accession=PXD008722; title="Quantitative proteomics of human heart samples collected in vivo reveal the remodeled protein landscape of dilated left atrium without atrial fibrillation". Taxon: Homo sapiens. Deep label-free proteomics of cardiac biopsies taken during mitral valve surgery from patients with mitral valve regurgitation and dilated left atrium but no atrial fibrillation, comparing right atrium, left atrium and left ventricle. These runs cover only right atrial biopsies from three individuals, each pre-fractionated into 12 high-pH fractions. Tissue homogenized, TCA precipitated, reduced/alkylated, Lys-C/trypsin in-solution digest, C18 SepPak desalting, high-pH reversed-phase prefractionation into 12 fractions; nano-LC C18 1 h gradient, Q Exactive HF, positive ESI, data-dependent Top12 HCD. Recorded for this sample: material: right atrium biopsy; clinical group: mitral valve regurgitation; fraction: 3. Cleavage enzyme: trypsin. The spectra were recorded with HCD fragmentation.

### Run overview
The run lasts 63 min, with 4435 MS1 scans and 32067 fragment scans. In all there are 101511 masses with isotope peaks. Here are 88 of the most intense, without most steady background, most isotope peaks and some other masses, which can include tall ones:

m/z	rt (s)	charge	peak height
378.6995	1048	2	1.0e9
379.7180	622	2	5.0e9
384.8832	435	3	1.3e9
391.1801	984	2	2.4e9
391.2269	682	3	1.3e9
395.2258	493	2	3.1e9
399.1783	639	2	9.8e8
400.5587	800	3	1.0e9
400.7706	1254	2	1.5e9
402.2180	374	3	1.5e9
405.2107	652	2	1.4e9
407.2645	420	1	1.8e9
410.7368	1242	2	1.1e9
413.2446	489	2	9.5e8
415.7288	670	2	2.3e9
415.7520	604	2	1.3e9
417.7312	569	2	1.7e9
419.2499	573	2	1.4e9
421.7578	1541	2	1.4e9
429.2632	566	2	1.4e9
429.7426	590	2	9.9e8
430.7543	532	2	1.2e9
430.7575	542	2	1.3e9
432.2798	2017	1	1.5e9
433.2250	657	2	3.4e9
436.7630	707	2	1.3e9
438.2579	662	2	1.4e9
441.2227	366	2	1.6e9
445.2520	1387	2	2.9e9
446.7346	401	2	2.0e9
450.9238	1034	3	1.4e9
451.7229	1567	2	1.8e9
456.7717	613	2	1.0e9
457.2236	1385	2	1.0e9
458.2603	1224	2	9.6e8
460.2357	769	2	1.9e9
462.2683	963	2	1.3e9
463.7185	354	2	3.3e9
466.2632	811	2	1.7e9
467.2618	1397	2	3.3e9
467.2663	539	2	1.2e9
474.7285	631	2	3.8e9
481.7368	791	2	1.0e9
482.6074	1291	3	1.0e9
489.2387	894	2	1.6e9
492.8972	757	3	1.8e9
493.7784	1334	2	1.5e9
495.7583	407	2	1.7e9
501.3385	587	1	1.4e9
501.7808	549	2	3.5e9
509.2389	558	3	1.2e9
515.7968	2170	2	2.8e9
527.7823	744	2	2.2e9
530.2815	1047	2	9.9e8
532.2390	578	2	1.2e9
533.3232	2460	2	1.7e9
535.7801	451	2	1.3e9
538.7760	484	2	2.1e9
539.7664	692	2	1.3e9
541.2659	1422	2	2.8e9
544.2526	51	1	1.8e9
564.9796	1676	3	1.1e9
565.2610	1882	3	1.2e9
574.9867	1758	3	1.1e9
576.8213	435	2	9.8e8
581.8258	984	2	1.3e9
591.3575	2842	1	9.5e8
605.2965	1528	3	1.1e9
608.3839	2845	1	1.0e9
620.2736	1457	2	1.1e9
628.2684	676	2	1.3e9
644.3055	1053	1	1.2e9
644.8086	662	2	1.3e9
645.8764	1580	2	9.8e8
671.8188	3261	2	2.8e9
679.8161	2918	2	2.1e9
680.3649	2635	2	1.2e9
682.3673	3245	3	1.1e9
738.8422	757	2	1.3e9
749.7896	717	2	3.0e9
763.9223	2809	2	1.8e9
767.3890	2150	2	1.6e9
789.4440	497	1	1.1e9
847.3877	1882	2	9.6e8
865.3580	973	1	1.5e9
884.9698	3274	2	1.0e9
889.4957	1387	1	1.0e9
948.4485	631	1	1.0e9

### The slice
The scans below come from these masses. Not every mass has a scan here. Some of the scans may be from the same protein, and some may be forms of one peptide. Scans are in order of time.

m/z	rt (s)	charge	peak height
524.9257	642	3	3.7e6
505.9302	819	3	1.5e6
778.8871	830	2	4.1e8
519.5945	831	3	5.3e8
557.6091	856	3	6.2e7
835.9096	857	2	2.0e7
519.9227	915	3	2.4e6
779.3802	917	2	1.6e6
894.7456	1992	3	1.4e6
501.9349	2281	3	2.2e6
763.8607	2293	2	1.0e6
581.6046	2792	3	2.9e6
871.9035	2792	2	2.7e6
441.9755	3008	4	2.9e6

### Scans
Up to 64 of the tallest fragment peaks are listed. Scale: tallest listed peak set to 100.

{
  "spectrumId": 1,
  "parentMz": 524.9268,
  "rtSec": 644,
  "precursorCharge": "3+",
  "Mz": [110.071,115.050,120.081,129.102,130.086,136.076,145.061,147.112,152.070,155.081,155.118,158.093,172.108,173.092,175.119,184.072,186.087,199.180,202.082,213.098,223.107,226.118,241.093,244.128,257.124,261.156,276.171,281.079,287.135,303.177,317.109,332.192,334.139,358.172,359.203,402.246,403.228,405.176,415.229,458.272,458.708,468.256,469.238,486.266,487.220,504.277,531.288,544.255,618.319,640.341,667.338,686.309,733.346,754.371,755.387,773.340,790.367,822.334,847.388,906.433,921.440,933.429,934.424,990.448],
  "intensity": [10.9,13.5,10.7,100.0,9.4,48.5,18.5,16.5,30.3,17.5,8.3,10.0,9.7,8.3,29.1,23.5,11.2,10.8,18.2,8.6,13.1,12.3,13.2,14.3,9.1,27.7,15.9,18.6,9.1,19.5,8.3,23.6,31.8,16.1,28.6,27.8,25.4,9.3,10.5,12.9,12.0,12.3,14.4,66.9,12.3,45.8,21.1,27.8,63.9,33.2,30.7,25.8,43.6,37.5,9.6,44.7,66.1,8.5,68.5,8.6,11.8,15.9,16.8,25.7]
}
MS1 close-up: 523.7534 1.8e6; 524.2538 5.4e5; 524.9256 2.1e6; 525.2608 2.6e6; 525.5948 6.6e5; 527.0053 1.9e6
Explained peaks: nothing assigned
Best match: not identified

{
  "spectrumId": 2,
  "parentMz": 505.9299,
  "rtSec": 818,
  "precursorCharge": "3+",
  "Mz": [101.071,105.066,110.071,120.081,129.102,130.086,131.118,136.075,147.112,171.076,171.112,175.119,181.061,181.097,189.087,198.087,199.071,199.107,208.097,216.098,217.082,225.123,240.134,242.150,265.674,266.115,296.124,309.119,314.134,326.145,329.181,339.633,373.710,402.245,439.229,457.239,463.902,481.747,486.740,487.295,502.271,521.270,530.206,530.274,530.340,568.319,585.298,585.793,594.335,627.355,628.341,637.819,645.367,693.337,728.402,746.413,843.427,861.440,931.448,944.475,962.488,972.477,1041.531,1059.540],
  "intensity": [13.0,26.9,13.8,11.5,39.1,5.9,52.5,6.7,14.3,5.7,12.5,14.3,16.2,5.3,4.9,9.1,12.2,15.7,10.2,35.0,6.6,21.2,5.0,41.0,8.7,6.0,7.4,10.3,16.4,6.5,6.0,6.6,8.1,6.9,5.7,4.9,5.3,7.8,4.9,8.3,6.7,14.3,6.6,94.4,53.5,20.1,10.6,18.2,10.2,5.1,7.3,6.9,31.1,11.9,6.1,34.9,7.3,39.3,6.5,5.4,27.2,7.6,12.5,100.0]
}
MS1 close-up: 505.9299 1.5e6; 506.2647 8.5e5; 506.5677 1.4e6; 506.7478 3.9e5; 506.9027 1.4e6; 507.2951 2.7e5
Explained peaks: y1 +K = 147.112 | y5 = 530.340 | y5(2+) = 265.674 | y6 +D = 645.367 | y7 +T = 746.413 | y7(2+) = 373.710 | y8 +D = 861.440 | y9 +T = 962.488 | y9(2+) = 481.747 | y10 +P = 1059.540 | y10(2+) = 530.274 | y12(2+) +SQ = 637.819 | b2 +LQ = 242.150 | b3 +S = 329.181 | b4 +Q = 457.239 | y1-18 = 129.102 | y1-17 = 130.086 | y6-18 = 627.355 | y6-17 = 628.341 | y7-18 = 728.402 | y8-18 = 843.427 | y9-18 = 944.475 | y10-18 = 1041.531 | y10-18(2+) = 521.270 | y11-18(2+) = 585.298 | y11-17(2+) = 585.793 | y13-17(2+) = 693.337 | b2-17 = 225.123 | b4-18 = 439.229 | int(PT-28) = 171.112 | int(PT-18) = 181.097 | int(TD-28) = 189.087 | int(QS-18) = 198.087 | int(TD-18) = 199.071 | int(PT) = 199.107 | int(QS) = 216.098 | int(TD) = 217.082 | int(PTD-18) = 296.124 | int(PTD) = 314.134 | int(PTDTD) = 530.206 | immonium Q = 101.071
Best match: LQSQPTDTDGGRLK [very strong, 99%]

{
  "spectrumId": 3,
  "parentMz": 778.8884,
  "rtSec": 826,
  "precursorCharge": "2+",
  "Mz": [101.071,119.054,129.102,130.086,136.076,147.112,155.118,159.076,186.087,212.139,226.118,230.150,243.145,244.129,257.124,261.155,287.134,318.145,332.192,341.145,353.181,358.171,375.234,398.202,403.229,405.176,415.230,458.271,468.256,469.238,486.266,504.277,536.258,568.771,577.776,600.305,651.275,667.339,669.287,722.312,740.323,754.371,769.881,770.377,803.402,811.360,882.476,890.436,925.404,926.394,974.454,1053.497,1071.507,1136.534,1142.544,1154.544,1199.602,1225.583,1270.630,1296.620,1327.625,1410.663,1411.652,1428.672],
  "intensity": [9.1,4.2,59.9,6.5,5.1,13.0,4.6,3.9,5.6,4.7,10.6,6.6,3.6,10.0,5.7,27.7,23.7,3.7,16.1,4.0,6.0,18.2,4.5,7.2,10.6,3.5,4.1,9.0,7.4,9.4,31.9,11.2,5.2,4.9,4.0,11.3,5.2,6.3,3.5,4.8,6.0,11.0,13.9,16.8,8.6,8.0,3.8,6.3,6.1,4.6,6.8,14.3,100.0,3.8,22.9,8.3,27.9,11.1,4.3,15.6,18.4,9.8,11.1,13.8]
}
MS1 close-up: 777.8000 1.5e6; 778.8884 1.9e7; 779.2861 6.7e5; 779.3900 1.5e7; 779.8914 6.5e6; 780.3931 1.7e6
Explained peaks: y1 +K = 147.112 | y2 +N = 261.155 | y3 +A = 332.192 | y4 +A = 403.229 | y5 +T = 504.277 | y6 +Y = 667.339 | y7 +S = 754.371 | y9 +GY = 974.454 | y10 +P = 1071.507 | y10(2+) = 536.258 | y11 +A = 1142.544 | y13 +GQ = 1327.625 | y14 +T = 1428.672 | b2 +KT = 230.150 | b4 +GQ = 415.230 | b5 +A = 486.266 | b8 +PGY = 803.402 | b9 +S = 890.436 | b10 +Y = 1053.497 | b11 +T = 1154.544 | b11(2+) = 577.776 | b12 +A = 1225.583 | b13 +A = 1296.620 | b14 +N = 1410.663 | y1-18 = 129.102 | y1-17 = 130.086 | y2-18 = 243.145 | y2-17 = 244.129 | y14-17 = 1411.652 | b2-18 = 212.139 | b4-17 = 398.202 | b5-18 = 468.256 | b5-17 = 469.238 | b11-18 = 1136.534 | b11-18(2+) = 568.771 | a5 = 458.271 | prec-18(2+) = 769.881 | prec-17(2+) = 770.377 | int(TG) = 159.076 | int(GQ) = 186.087 | int(APG) = 226.118 | int(GQA) = 257.124 | int(TGQ) = 287.134 | int(PGY) = 318.145 | int(TGQA) = 358.171 | int(PGYS) = 405.176 | int(PGYSYT) = 669.287 | immonium Q = 101.071 | immonium Y = 136.076
Best match: KTGQAPGYSYTAANK [very strong, 99%]

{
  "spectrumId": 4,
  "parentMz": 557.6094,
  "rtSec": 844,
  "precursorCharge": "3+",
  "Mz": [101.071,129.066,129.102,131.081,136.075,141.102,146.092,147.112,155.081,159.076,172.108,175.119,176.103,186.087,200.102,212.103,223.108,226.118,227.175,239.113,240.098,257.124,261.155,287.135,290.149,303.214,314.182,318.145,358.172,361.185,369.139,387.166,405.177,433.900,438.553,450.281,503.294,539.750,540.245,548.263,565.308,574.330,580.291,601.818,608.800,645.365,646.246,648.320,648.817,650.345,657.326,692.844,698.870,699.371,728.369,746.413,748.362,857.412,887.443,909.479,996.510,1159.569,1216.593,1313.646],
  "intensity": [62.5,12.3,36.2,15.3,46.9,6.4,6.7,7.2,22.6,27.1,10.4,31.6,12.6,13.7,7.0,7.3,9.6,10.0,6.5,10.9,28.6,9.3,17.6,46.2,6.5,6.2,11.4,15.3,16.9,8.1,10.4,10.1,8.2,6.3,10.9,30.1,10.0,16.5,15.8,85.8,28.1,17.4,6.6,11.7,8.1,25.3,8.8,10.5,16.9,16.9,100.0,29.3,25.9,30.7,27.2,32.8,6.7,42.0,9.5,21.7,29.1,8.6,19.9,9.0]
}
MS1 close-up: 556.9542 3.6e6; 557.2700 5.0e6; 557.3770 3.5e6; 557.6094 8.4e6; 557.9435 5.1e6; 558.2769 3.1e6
Explained peaks: y1 +K = 147.112 | y2 +N = 261.155 | y2(2+) = 131.081 | y4 +NK = 503.294 | y5 +A = 574.330 | y6 +A = 645.365 | y7 +T = 746.413 | y8 +Y = 909.479 | y9 +S = 996.510 | y10 +Y = 1159.569 | y10(2+) = 580.291 | y11 +G = 1216.593 | y11(2+) = 608.800 | y12 +P = 1313.646 | y12(2+) = 657.326 | y13(2+) +A = 692.844 | b2 +TG = 159.076 | b3 +Q = 287.135 | b4 +A = 358.172 | y1-18 = 129.102 | y12-18(2+) = 648.320 | y12-17(2+) = 648.817 | y14-17(2+) = 748.362 | int(PG) = 155.081 | int(QA-28) = 172.108 | int(GQ) = 186.087 | int(QA) = 200.102 | int(APG) = 226.118 | int(GQA) = 257.124 | int(ANK) = 314.182 | int(PGY) = 318.145 | int(PGYS) = 405.177 | immonium Q = 101.071 | immonium Y = 136.075
Best match: TGQAPGYSYTAANKNK [very strong, 99%]

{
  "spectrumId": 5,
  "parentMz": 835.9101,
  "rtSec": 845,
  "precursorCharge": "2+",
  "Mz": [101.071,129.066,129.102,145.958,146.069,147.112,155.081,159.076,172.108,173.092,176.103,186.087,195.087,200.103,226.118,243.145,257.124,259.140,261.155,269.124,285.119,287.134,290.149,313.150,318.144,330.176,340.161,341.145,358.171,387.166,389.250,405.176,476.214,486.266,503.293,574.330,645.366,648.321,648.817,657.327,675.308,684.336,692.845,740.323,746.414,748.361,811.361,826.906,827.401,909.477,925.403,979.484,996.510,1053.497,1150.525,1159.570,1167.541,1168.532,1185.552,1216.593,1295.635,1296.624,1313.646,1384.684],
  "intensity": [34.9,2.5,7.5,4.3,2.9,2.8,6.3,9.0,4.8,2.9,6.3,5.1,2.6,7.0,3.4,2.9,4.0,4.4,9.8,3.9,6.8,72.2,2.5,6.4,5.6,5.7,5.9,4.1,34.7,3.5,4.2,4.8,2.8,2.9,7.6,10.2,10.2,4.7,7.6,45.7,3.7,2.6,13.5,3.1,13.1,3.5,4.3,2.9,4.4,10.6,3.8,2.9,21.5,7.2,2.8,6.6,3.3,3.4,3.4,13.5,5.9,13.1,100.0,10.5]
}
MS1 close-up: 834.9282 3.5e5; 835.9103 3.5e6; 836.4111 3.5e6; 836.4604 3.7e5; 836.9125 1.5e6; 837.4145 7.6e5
The same neutral mass as scan 4, at another charge and at about the same time. The peaks in common include scan 4's y7, y8, y9, y10, y11, y12, y12(2+) and y13(2+).
Explained peaks: y1 +K = 147.112 | y2 +N = 261.155 | y3 +K = 389.250 | y4 +N = 503.293 | y5 +A = 574.330 | y6 +A = 645.366 | y7 +T = 746.414 | y8 +Y = 909.477 | y9 +S = 996.510 | y10 +Y = 1159.570 | y11 +G = 1216.593 | y12 +P = 1313.646 | y12(2+) = 657.327 | y13 +A = 1384.684 | y13(2+) = 692.845 | b2 +TG = 159.076 | b3 +Q = 287.134 | b4 +A = 358.171 | b7 +PGY = 675.308 | b9 +SY = 925.403 | b12 +TAA = 1168.532 | y1-18 = 129.102 | y2-18 = 243.145 | y4-17 = 486.266 | y9-17 = 979.484 | y12-18 = 1295.635 | y12-17 = 1296.624 | y12-18(2+) = 648.321 | y12-17(2+) = 648.817 | y13-17(2+) = 684.336 | y14-17(2+) = 748.361 | b3-18 = 269.124 | b4-18 = 340.161 | b4-17 = 341.145 | a3 = 259.140 | a4 = 330.176 | prec-18(2+) = 826.906 | prec-17(2+) = 827.401 | int(PG) = 155.081 | int(QA-28) = 172.108 | int(TA) = 173.092 | int(GQ) = 186.087 | int(QA) = 200.103 | int(APG) = 226.118 | int(GQA) = 257.124 | int(PGY) = 318.144 | int(PGYS) = 405.176 | immonium Q = 101.071
Best match: TGQAPGYSYTAANKNK [very strong, 99%]

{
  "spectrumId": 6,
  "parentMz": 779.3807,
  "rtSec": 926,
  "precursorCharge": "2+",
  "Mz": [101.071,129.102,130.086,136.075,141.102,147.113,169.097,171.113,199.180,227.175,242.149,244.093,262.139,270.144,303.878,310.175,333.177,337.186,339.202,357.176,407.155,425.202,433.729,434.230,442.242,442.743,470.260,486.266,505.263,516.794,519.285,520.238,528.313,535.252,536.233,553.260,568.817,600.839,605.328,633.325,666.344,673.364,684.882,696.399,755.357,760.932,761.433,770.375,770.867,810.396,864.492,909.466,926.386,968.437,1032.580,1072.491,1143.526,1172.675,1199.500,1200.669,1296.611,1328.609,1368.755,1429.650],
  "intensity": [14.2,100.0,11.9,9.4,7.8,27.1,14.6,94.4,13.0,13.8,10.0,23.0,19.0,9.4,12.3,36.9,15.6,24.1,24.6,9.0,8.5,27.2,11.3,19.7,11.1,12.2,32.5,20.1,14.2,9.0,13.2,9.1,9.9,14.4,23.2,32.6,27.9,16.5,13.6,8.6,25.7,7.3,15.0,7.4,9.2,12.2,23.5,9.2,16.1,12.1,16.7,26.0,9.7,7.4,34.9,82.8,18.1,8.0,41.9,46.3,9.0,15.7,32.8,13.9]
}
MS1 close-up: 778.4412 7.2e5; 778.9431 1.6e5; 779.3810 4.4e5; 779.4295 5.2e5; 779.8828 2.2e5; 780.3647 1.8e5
Against scan 3, this peptide measures about 0.98 Da heavier. Shared peaks include that scan's b5, b13 and y1. Shifted by that mass: that scan's y2 to 262.139, y3 to 333.177, y5 to 505.263, y7 to 755.357, y10 to 1072.491.
Explained peaks: y1 +K = 147.113 | y2 +N[Deamidated] = 262.139 | y3 +A = 333.177 | y5 +TA = 505.263 | y7 +SY = 755.357 | y10 +PGY = 1072.491 | y11 +A = 1143.526 | y13 +GQ = 1328.609 | y14 +T = 1429.650 | b5 = 486.266 | b13 = 1296.611 | y1-18 = 129.102 | y1-17 = 130.086 | b3-17 = 270.144 | prec-18(2+) = 770.375 | prec-17(2+) = 770.867 | immonium Q = 101.071 | immonium Y = 136.075
Best match: KTGQAPGYSYTAAN[Deamidated]K [very strong, 99%]

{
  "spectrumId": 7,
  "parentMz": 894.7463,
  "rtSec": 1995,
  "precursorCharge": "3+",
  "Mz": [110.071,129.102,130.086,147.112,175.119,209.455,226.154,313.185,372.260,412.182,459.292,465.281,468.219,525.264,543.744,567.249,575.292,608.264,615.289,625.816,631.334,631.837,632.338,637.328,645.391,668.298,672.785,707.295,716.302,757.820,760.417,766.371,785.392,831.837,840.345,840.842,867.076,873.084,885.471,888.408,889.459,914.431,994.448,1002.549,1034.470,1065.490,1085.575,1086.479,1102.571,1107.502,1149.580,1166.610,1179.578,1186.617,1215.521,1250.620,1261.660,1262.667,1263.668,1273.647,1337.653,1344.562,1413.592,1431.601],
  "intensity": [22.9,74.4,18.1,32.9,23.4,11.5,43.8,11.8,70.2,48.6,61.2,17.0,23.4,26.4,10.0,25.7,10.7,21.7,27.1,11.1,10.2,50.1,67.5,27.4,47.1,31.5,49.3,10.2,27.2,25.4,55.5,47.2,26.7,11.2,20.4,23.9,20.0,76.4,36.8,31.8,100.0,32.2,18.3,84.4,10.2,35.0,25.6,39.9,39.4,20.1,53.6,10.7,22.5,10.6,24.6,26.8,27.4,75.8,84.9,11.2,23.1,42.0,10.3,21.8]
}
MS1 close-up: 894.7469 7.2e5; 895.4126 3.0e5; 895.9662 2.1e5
Explained peaks: y1 +K = 147.112 | y3 +PK = 372.260 | y4 +S = 459.292 | y6 +SV = 645.391 | y7 +D = 760.417 | y8 +E = 889.459 | y9 +L = 1002.549 | y10 +M[Oxidation] = 1149.580 | y10(2+) = 575.292 | y11 +T = 1250.620 | y11(2+) = 625.816 | y12 +S = 1337.653 | y20(2+) = 1107.502 | b4 = 468.219 | b5 +F = 615.289 | b7 +GL = 785.392 | b8 +E = 914.431 | b10 +GD = 1086.479 | b10(2+) = 543.744 | b11 +E = 1215.521 | b11(2+) = 608.264 | b12 +E = 1344.562 | b12(2+) = 672.785 | b13 +S = 1431.601 | b13(2+) = 716.302 | b15(2+) +TM[Oxidation] = 840.345 | y1-18 = 129.102 | y1-17 = 130.086 | y10-64 = 1085.575 | b13-18 = 1413.592 | b13-18(2+) = 707.295 | b14-18(2+) = 757.820 | b15-17(2+) = 831.837 | prec-18(3+) = 888.408 | int(PK) = 226.154 | int(SPK) = 313.185 | immonium H = 110.071 | b15(2+) 13C = 840.842
Best match: SKDHFGLEGDEESTM[Oxidation]LEDSVSPKK selected as M+1 [very strong, 99%]

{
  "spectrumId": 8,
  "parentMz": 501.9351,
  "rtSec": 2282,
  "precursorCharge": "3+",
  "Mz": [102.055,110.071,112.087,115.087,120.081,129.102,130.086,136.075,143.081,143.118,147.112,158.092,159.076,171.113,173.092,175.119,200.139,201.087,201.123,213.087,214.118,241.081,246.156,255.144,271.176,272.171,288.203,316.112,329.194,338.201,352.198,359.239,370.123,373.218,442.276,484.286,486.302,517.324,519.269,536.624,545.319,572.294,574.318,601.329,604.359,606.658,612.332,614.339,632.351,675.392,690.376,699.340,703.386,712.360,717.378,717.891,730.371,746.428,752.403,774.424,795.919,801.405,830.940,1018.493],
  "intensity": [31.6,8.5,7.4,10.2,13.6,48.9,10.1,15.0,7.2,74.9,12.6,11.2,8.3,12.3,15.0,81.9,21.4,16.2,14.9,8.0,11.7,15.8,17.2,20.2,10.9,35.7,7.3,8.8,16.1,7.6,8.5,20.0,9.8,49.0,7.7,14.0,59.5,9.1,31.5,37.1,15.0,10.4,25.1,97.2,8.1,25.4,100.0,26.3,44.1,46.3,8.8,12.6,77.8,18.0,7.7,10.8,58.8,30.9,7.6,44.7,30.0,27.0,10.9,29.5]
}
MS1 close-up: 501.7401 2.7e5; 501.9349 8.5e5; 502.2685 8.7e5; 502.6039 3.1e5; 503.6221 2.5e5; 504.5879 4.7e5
Explained peaks: y1 +R = 175.119 | y2 +P = 272.171 | y3 +T = 373.218 | y4 +I = 486.302 | y5 +D = 601.329 | y6 +E = 730.371 | y7 +A = 801.405 | b5 = 545.319 | b6 +S = 632.351 | b7 +A = 703.386 | b7(2+) = 352.198 | b8 +A = 774.424 | b10 +ED = 1018.493 | y1-17 = 158.092 | y2-17 = 255.144 | y6-18 = 712.360 | b6-18 = 614.339 | a5 = 517.324 | a6 = 604.359 | a7 = 675.392 | a8 = 746.428 | prec(2+) = 752.403 | int(AA-28) = 115.087 | int(AA) = 143.081 | int(GL-28) = 143.118 | int(SA) = 159.076 | int(GL) = 171.113 | int(AE-28) = 173.092 | int(AE) = 201.087 | int(LS) = 201.123 | int(AED) = 316.112 | immonium E = 102.055 | immonium R-17 = 112.087 | immonium F = 120.081
Best match: ARFGLSAAEDITPR [very strong, 99%]

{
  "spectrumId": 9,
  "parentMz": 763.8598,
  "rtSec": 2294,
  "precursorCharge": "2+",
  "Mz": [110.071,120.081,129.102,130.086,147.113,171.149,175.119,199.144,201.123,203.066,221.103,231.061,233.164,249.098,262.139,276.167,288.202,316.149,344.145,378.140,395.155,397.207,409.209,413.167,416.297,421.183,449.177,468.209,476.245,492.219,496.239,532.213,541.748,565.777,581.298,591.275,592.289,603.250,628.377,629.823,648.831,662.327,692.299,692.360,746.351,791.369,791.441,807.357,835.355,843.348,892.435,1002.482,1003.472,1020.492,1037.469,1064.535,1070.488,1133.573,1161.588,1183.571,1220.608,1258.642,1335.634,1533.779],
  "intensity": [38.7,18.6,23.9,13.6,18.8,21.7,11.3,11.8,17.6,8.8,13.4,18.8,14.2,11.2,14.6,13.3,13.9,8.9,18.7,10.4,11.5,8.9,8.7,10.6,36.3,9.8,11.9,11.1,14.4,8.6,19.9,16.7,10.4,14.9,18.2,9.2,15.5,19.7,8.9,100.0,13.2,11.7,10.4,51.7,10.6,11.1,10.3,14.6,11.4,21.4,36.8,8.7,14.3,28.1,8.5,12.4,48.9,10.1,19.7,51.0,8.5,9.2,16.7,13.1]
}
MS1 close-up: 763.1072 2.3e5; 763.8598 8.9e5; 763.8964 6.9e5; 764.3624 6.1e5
Explained peaks: y1 +K = 147.113 | y2 +D = 262.139 | y3 +F = 409.209 | y4 +S = 496.239 | y6 +PV = 692.360 | y10 = 1070.488 | y11 +L = 1183.571 | y11(2+) = 592.289 | y12(2+) +I = 648.831 | b2 +DD = 231.061 | b3 +I = 344.145 | b8 = 835.355 | y1-18 = 129.102 | y1-17 = 130.086 | a2 = 203.066 | a3 = 316.149 | a8 = 807.357 | immonium H = 110.071 | immonium F = 120.081
Best match: DDILN[Ammonia-loss]GSHPVSFDK [moderate, 70%]

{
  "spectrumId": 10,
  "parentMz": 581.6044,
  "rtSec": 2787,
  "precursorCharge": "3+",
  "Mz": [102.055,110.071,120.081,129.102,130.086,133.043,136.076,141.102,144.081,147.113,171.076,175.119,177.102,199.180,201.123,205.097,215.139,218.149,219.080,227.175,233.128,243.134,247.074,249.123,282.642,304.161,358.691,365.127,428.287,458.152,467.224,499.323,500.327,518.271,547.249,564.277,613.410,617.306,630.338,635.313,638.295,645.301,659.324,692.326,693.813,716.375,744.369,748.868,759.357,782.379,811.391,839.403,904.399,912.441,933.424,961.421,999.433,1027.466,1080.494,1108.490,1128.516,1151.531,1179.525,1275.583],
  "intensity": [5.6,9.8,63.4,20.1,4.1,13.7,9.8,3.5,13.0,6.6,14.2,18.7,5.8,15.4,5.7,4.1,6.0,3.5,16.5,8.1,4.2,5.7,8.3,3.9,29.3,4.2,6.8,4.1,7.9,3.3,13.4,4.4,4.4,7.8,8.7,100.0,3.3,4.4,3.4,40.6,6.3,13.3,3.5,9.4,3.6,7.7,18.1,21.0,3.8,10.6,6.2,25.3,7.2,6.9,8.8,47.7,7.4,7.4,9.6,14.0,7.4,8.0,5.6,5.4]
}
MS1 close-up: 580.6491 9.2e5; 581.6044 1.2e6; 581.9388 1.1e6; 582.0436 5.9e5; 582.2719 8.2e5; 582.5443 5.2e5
Explained peaks: y1 +R = 175.119 | y2 +E = 304.161 | y3 +Y = 467.224 | y4 +P = 564.277 | y4(2+) = 282.642 | y5 +A = 635.313 | y6 +F = 782.379 | y7 +G = 839.403 | y8 +C[Carbamidomethyl] = 999.433 | y11(2+) +REV = 692.326 | y12(2+) +I = 748.868 | b2 +DM = 247.074 | b5 +IRE = 645.301 | b6 +V = 744.369 | b7 +C[Carbamidomethyl] = 904.399 | b8 +G = 961.421 | b9 +F = 1108.490 | b10 +A = 1179.525 | y4-17 = 547.249 | y5-18 = 617.306 | y9-18 = 1080.494 | a2 = 219.080 | a6 = 716.375 | a8 = 933.424 | a10 = 1151.531 | int(GF-28) = 177.102 | int(GF) = 205.097 | int(C[Carbamidomethyl]GF) = 365.127 | immonium E = 102.055 | immonium F = 120.081 | immonium C(cam) = 133.043 | immonium Y = 136.076
Best match: DMIREVC[Carbamidomethyl]GFAPYER [very strong, 99%]
Looks chimeric with: LLLEFTDTSYEEKR (3+, m/z 581.96): b2 = 227.175 | y6 = 811.391 | y7 = 912.441 | y8 = 1027.466 | y9 = 1128.516 | y10 = 1275.583

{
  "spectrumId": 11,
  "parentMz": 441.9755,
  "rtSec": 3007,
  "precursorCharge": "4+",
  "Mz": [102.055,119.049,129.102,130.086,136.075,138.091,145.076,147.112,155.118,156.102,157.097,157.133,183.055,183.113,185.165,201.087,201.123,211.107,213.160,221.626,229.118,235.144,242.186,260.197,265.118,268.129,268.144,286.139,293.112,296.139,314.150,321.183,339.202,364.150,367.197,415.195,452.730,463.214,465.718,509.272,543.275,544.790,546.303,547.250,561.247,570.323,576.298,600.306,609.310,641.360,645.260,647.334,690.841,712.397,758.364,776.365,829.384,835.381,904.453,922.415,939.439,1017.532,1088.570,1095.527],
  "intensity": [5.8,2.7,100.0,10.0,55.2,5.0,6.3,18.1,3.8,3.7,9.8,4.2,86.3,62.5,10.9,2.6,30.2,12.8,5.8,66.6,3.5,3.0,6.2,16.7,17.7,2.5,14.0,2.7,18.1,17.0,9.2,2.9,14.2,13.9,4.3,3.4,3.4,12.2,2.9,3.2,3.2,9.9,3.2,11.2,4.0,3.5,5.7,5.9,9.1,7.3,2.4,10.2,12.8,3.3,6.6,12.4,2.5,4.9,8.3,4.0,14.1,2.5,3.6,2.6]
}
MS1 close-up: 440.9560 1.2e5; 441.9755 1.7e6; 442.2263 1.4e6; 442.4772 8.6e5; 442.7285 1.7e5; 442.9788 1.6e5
Explained peaks: nothing assigned
Best match: unassigned

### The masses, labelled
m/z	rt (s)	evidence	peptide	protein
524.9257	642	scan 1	unknown	-
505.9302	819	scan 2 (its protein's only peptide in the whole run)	LQSQPTDTDGGRLK	WDR44 (rests on one peptide)
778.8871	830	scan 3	KTGQAPGYSYTAANK	CYCS
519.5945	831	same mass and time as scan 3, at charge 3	KTGQAPGYSYTAANK	CYCS
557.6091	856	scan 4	TGQAPGYSYTAANKNK	CYCS
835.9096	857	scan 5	TGQAPGYSYTAANKNK	CYCS
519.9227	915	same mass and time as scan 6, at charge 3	KTGQAPGYSYTAAN[Deamidated]K	CYCS
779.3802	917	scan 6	KTGQAPGYSYTAAN[Deamidated]K	CYCS
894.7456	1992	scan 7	SKDHFGLEGDEESTM[Oxidation]LEDSVSPKK selected as M+1	TLN1
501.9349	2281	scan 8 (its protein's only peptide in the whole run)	ARFGLSAAEDITPR	PAXX (rests on one peptide)
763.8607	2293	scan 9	DDILN[Ammonia-loss]GSHPVSFDK (uncertain)	TLN1, if the peptide is right
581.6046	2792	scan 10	DMIREVC[Carbamidomethyl]GFAPYER	RPL36
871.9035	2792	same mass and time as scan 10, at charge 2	DMIREVC[Carbamidomethyl]GFAPYER	RPL36
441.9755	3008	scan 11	unknown	-

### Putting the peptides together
- Scans 3, 4, 5 and 6: 2 peptides of Cytochrome c (CYCS, P99999). These scans cover residues 40-56 of its 105 residues.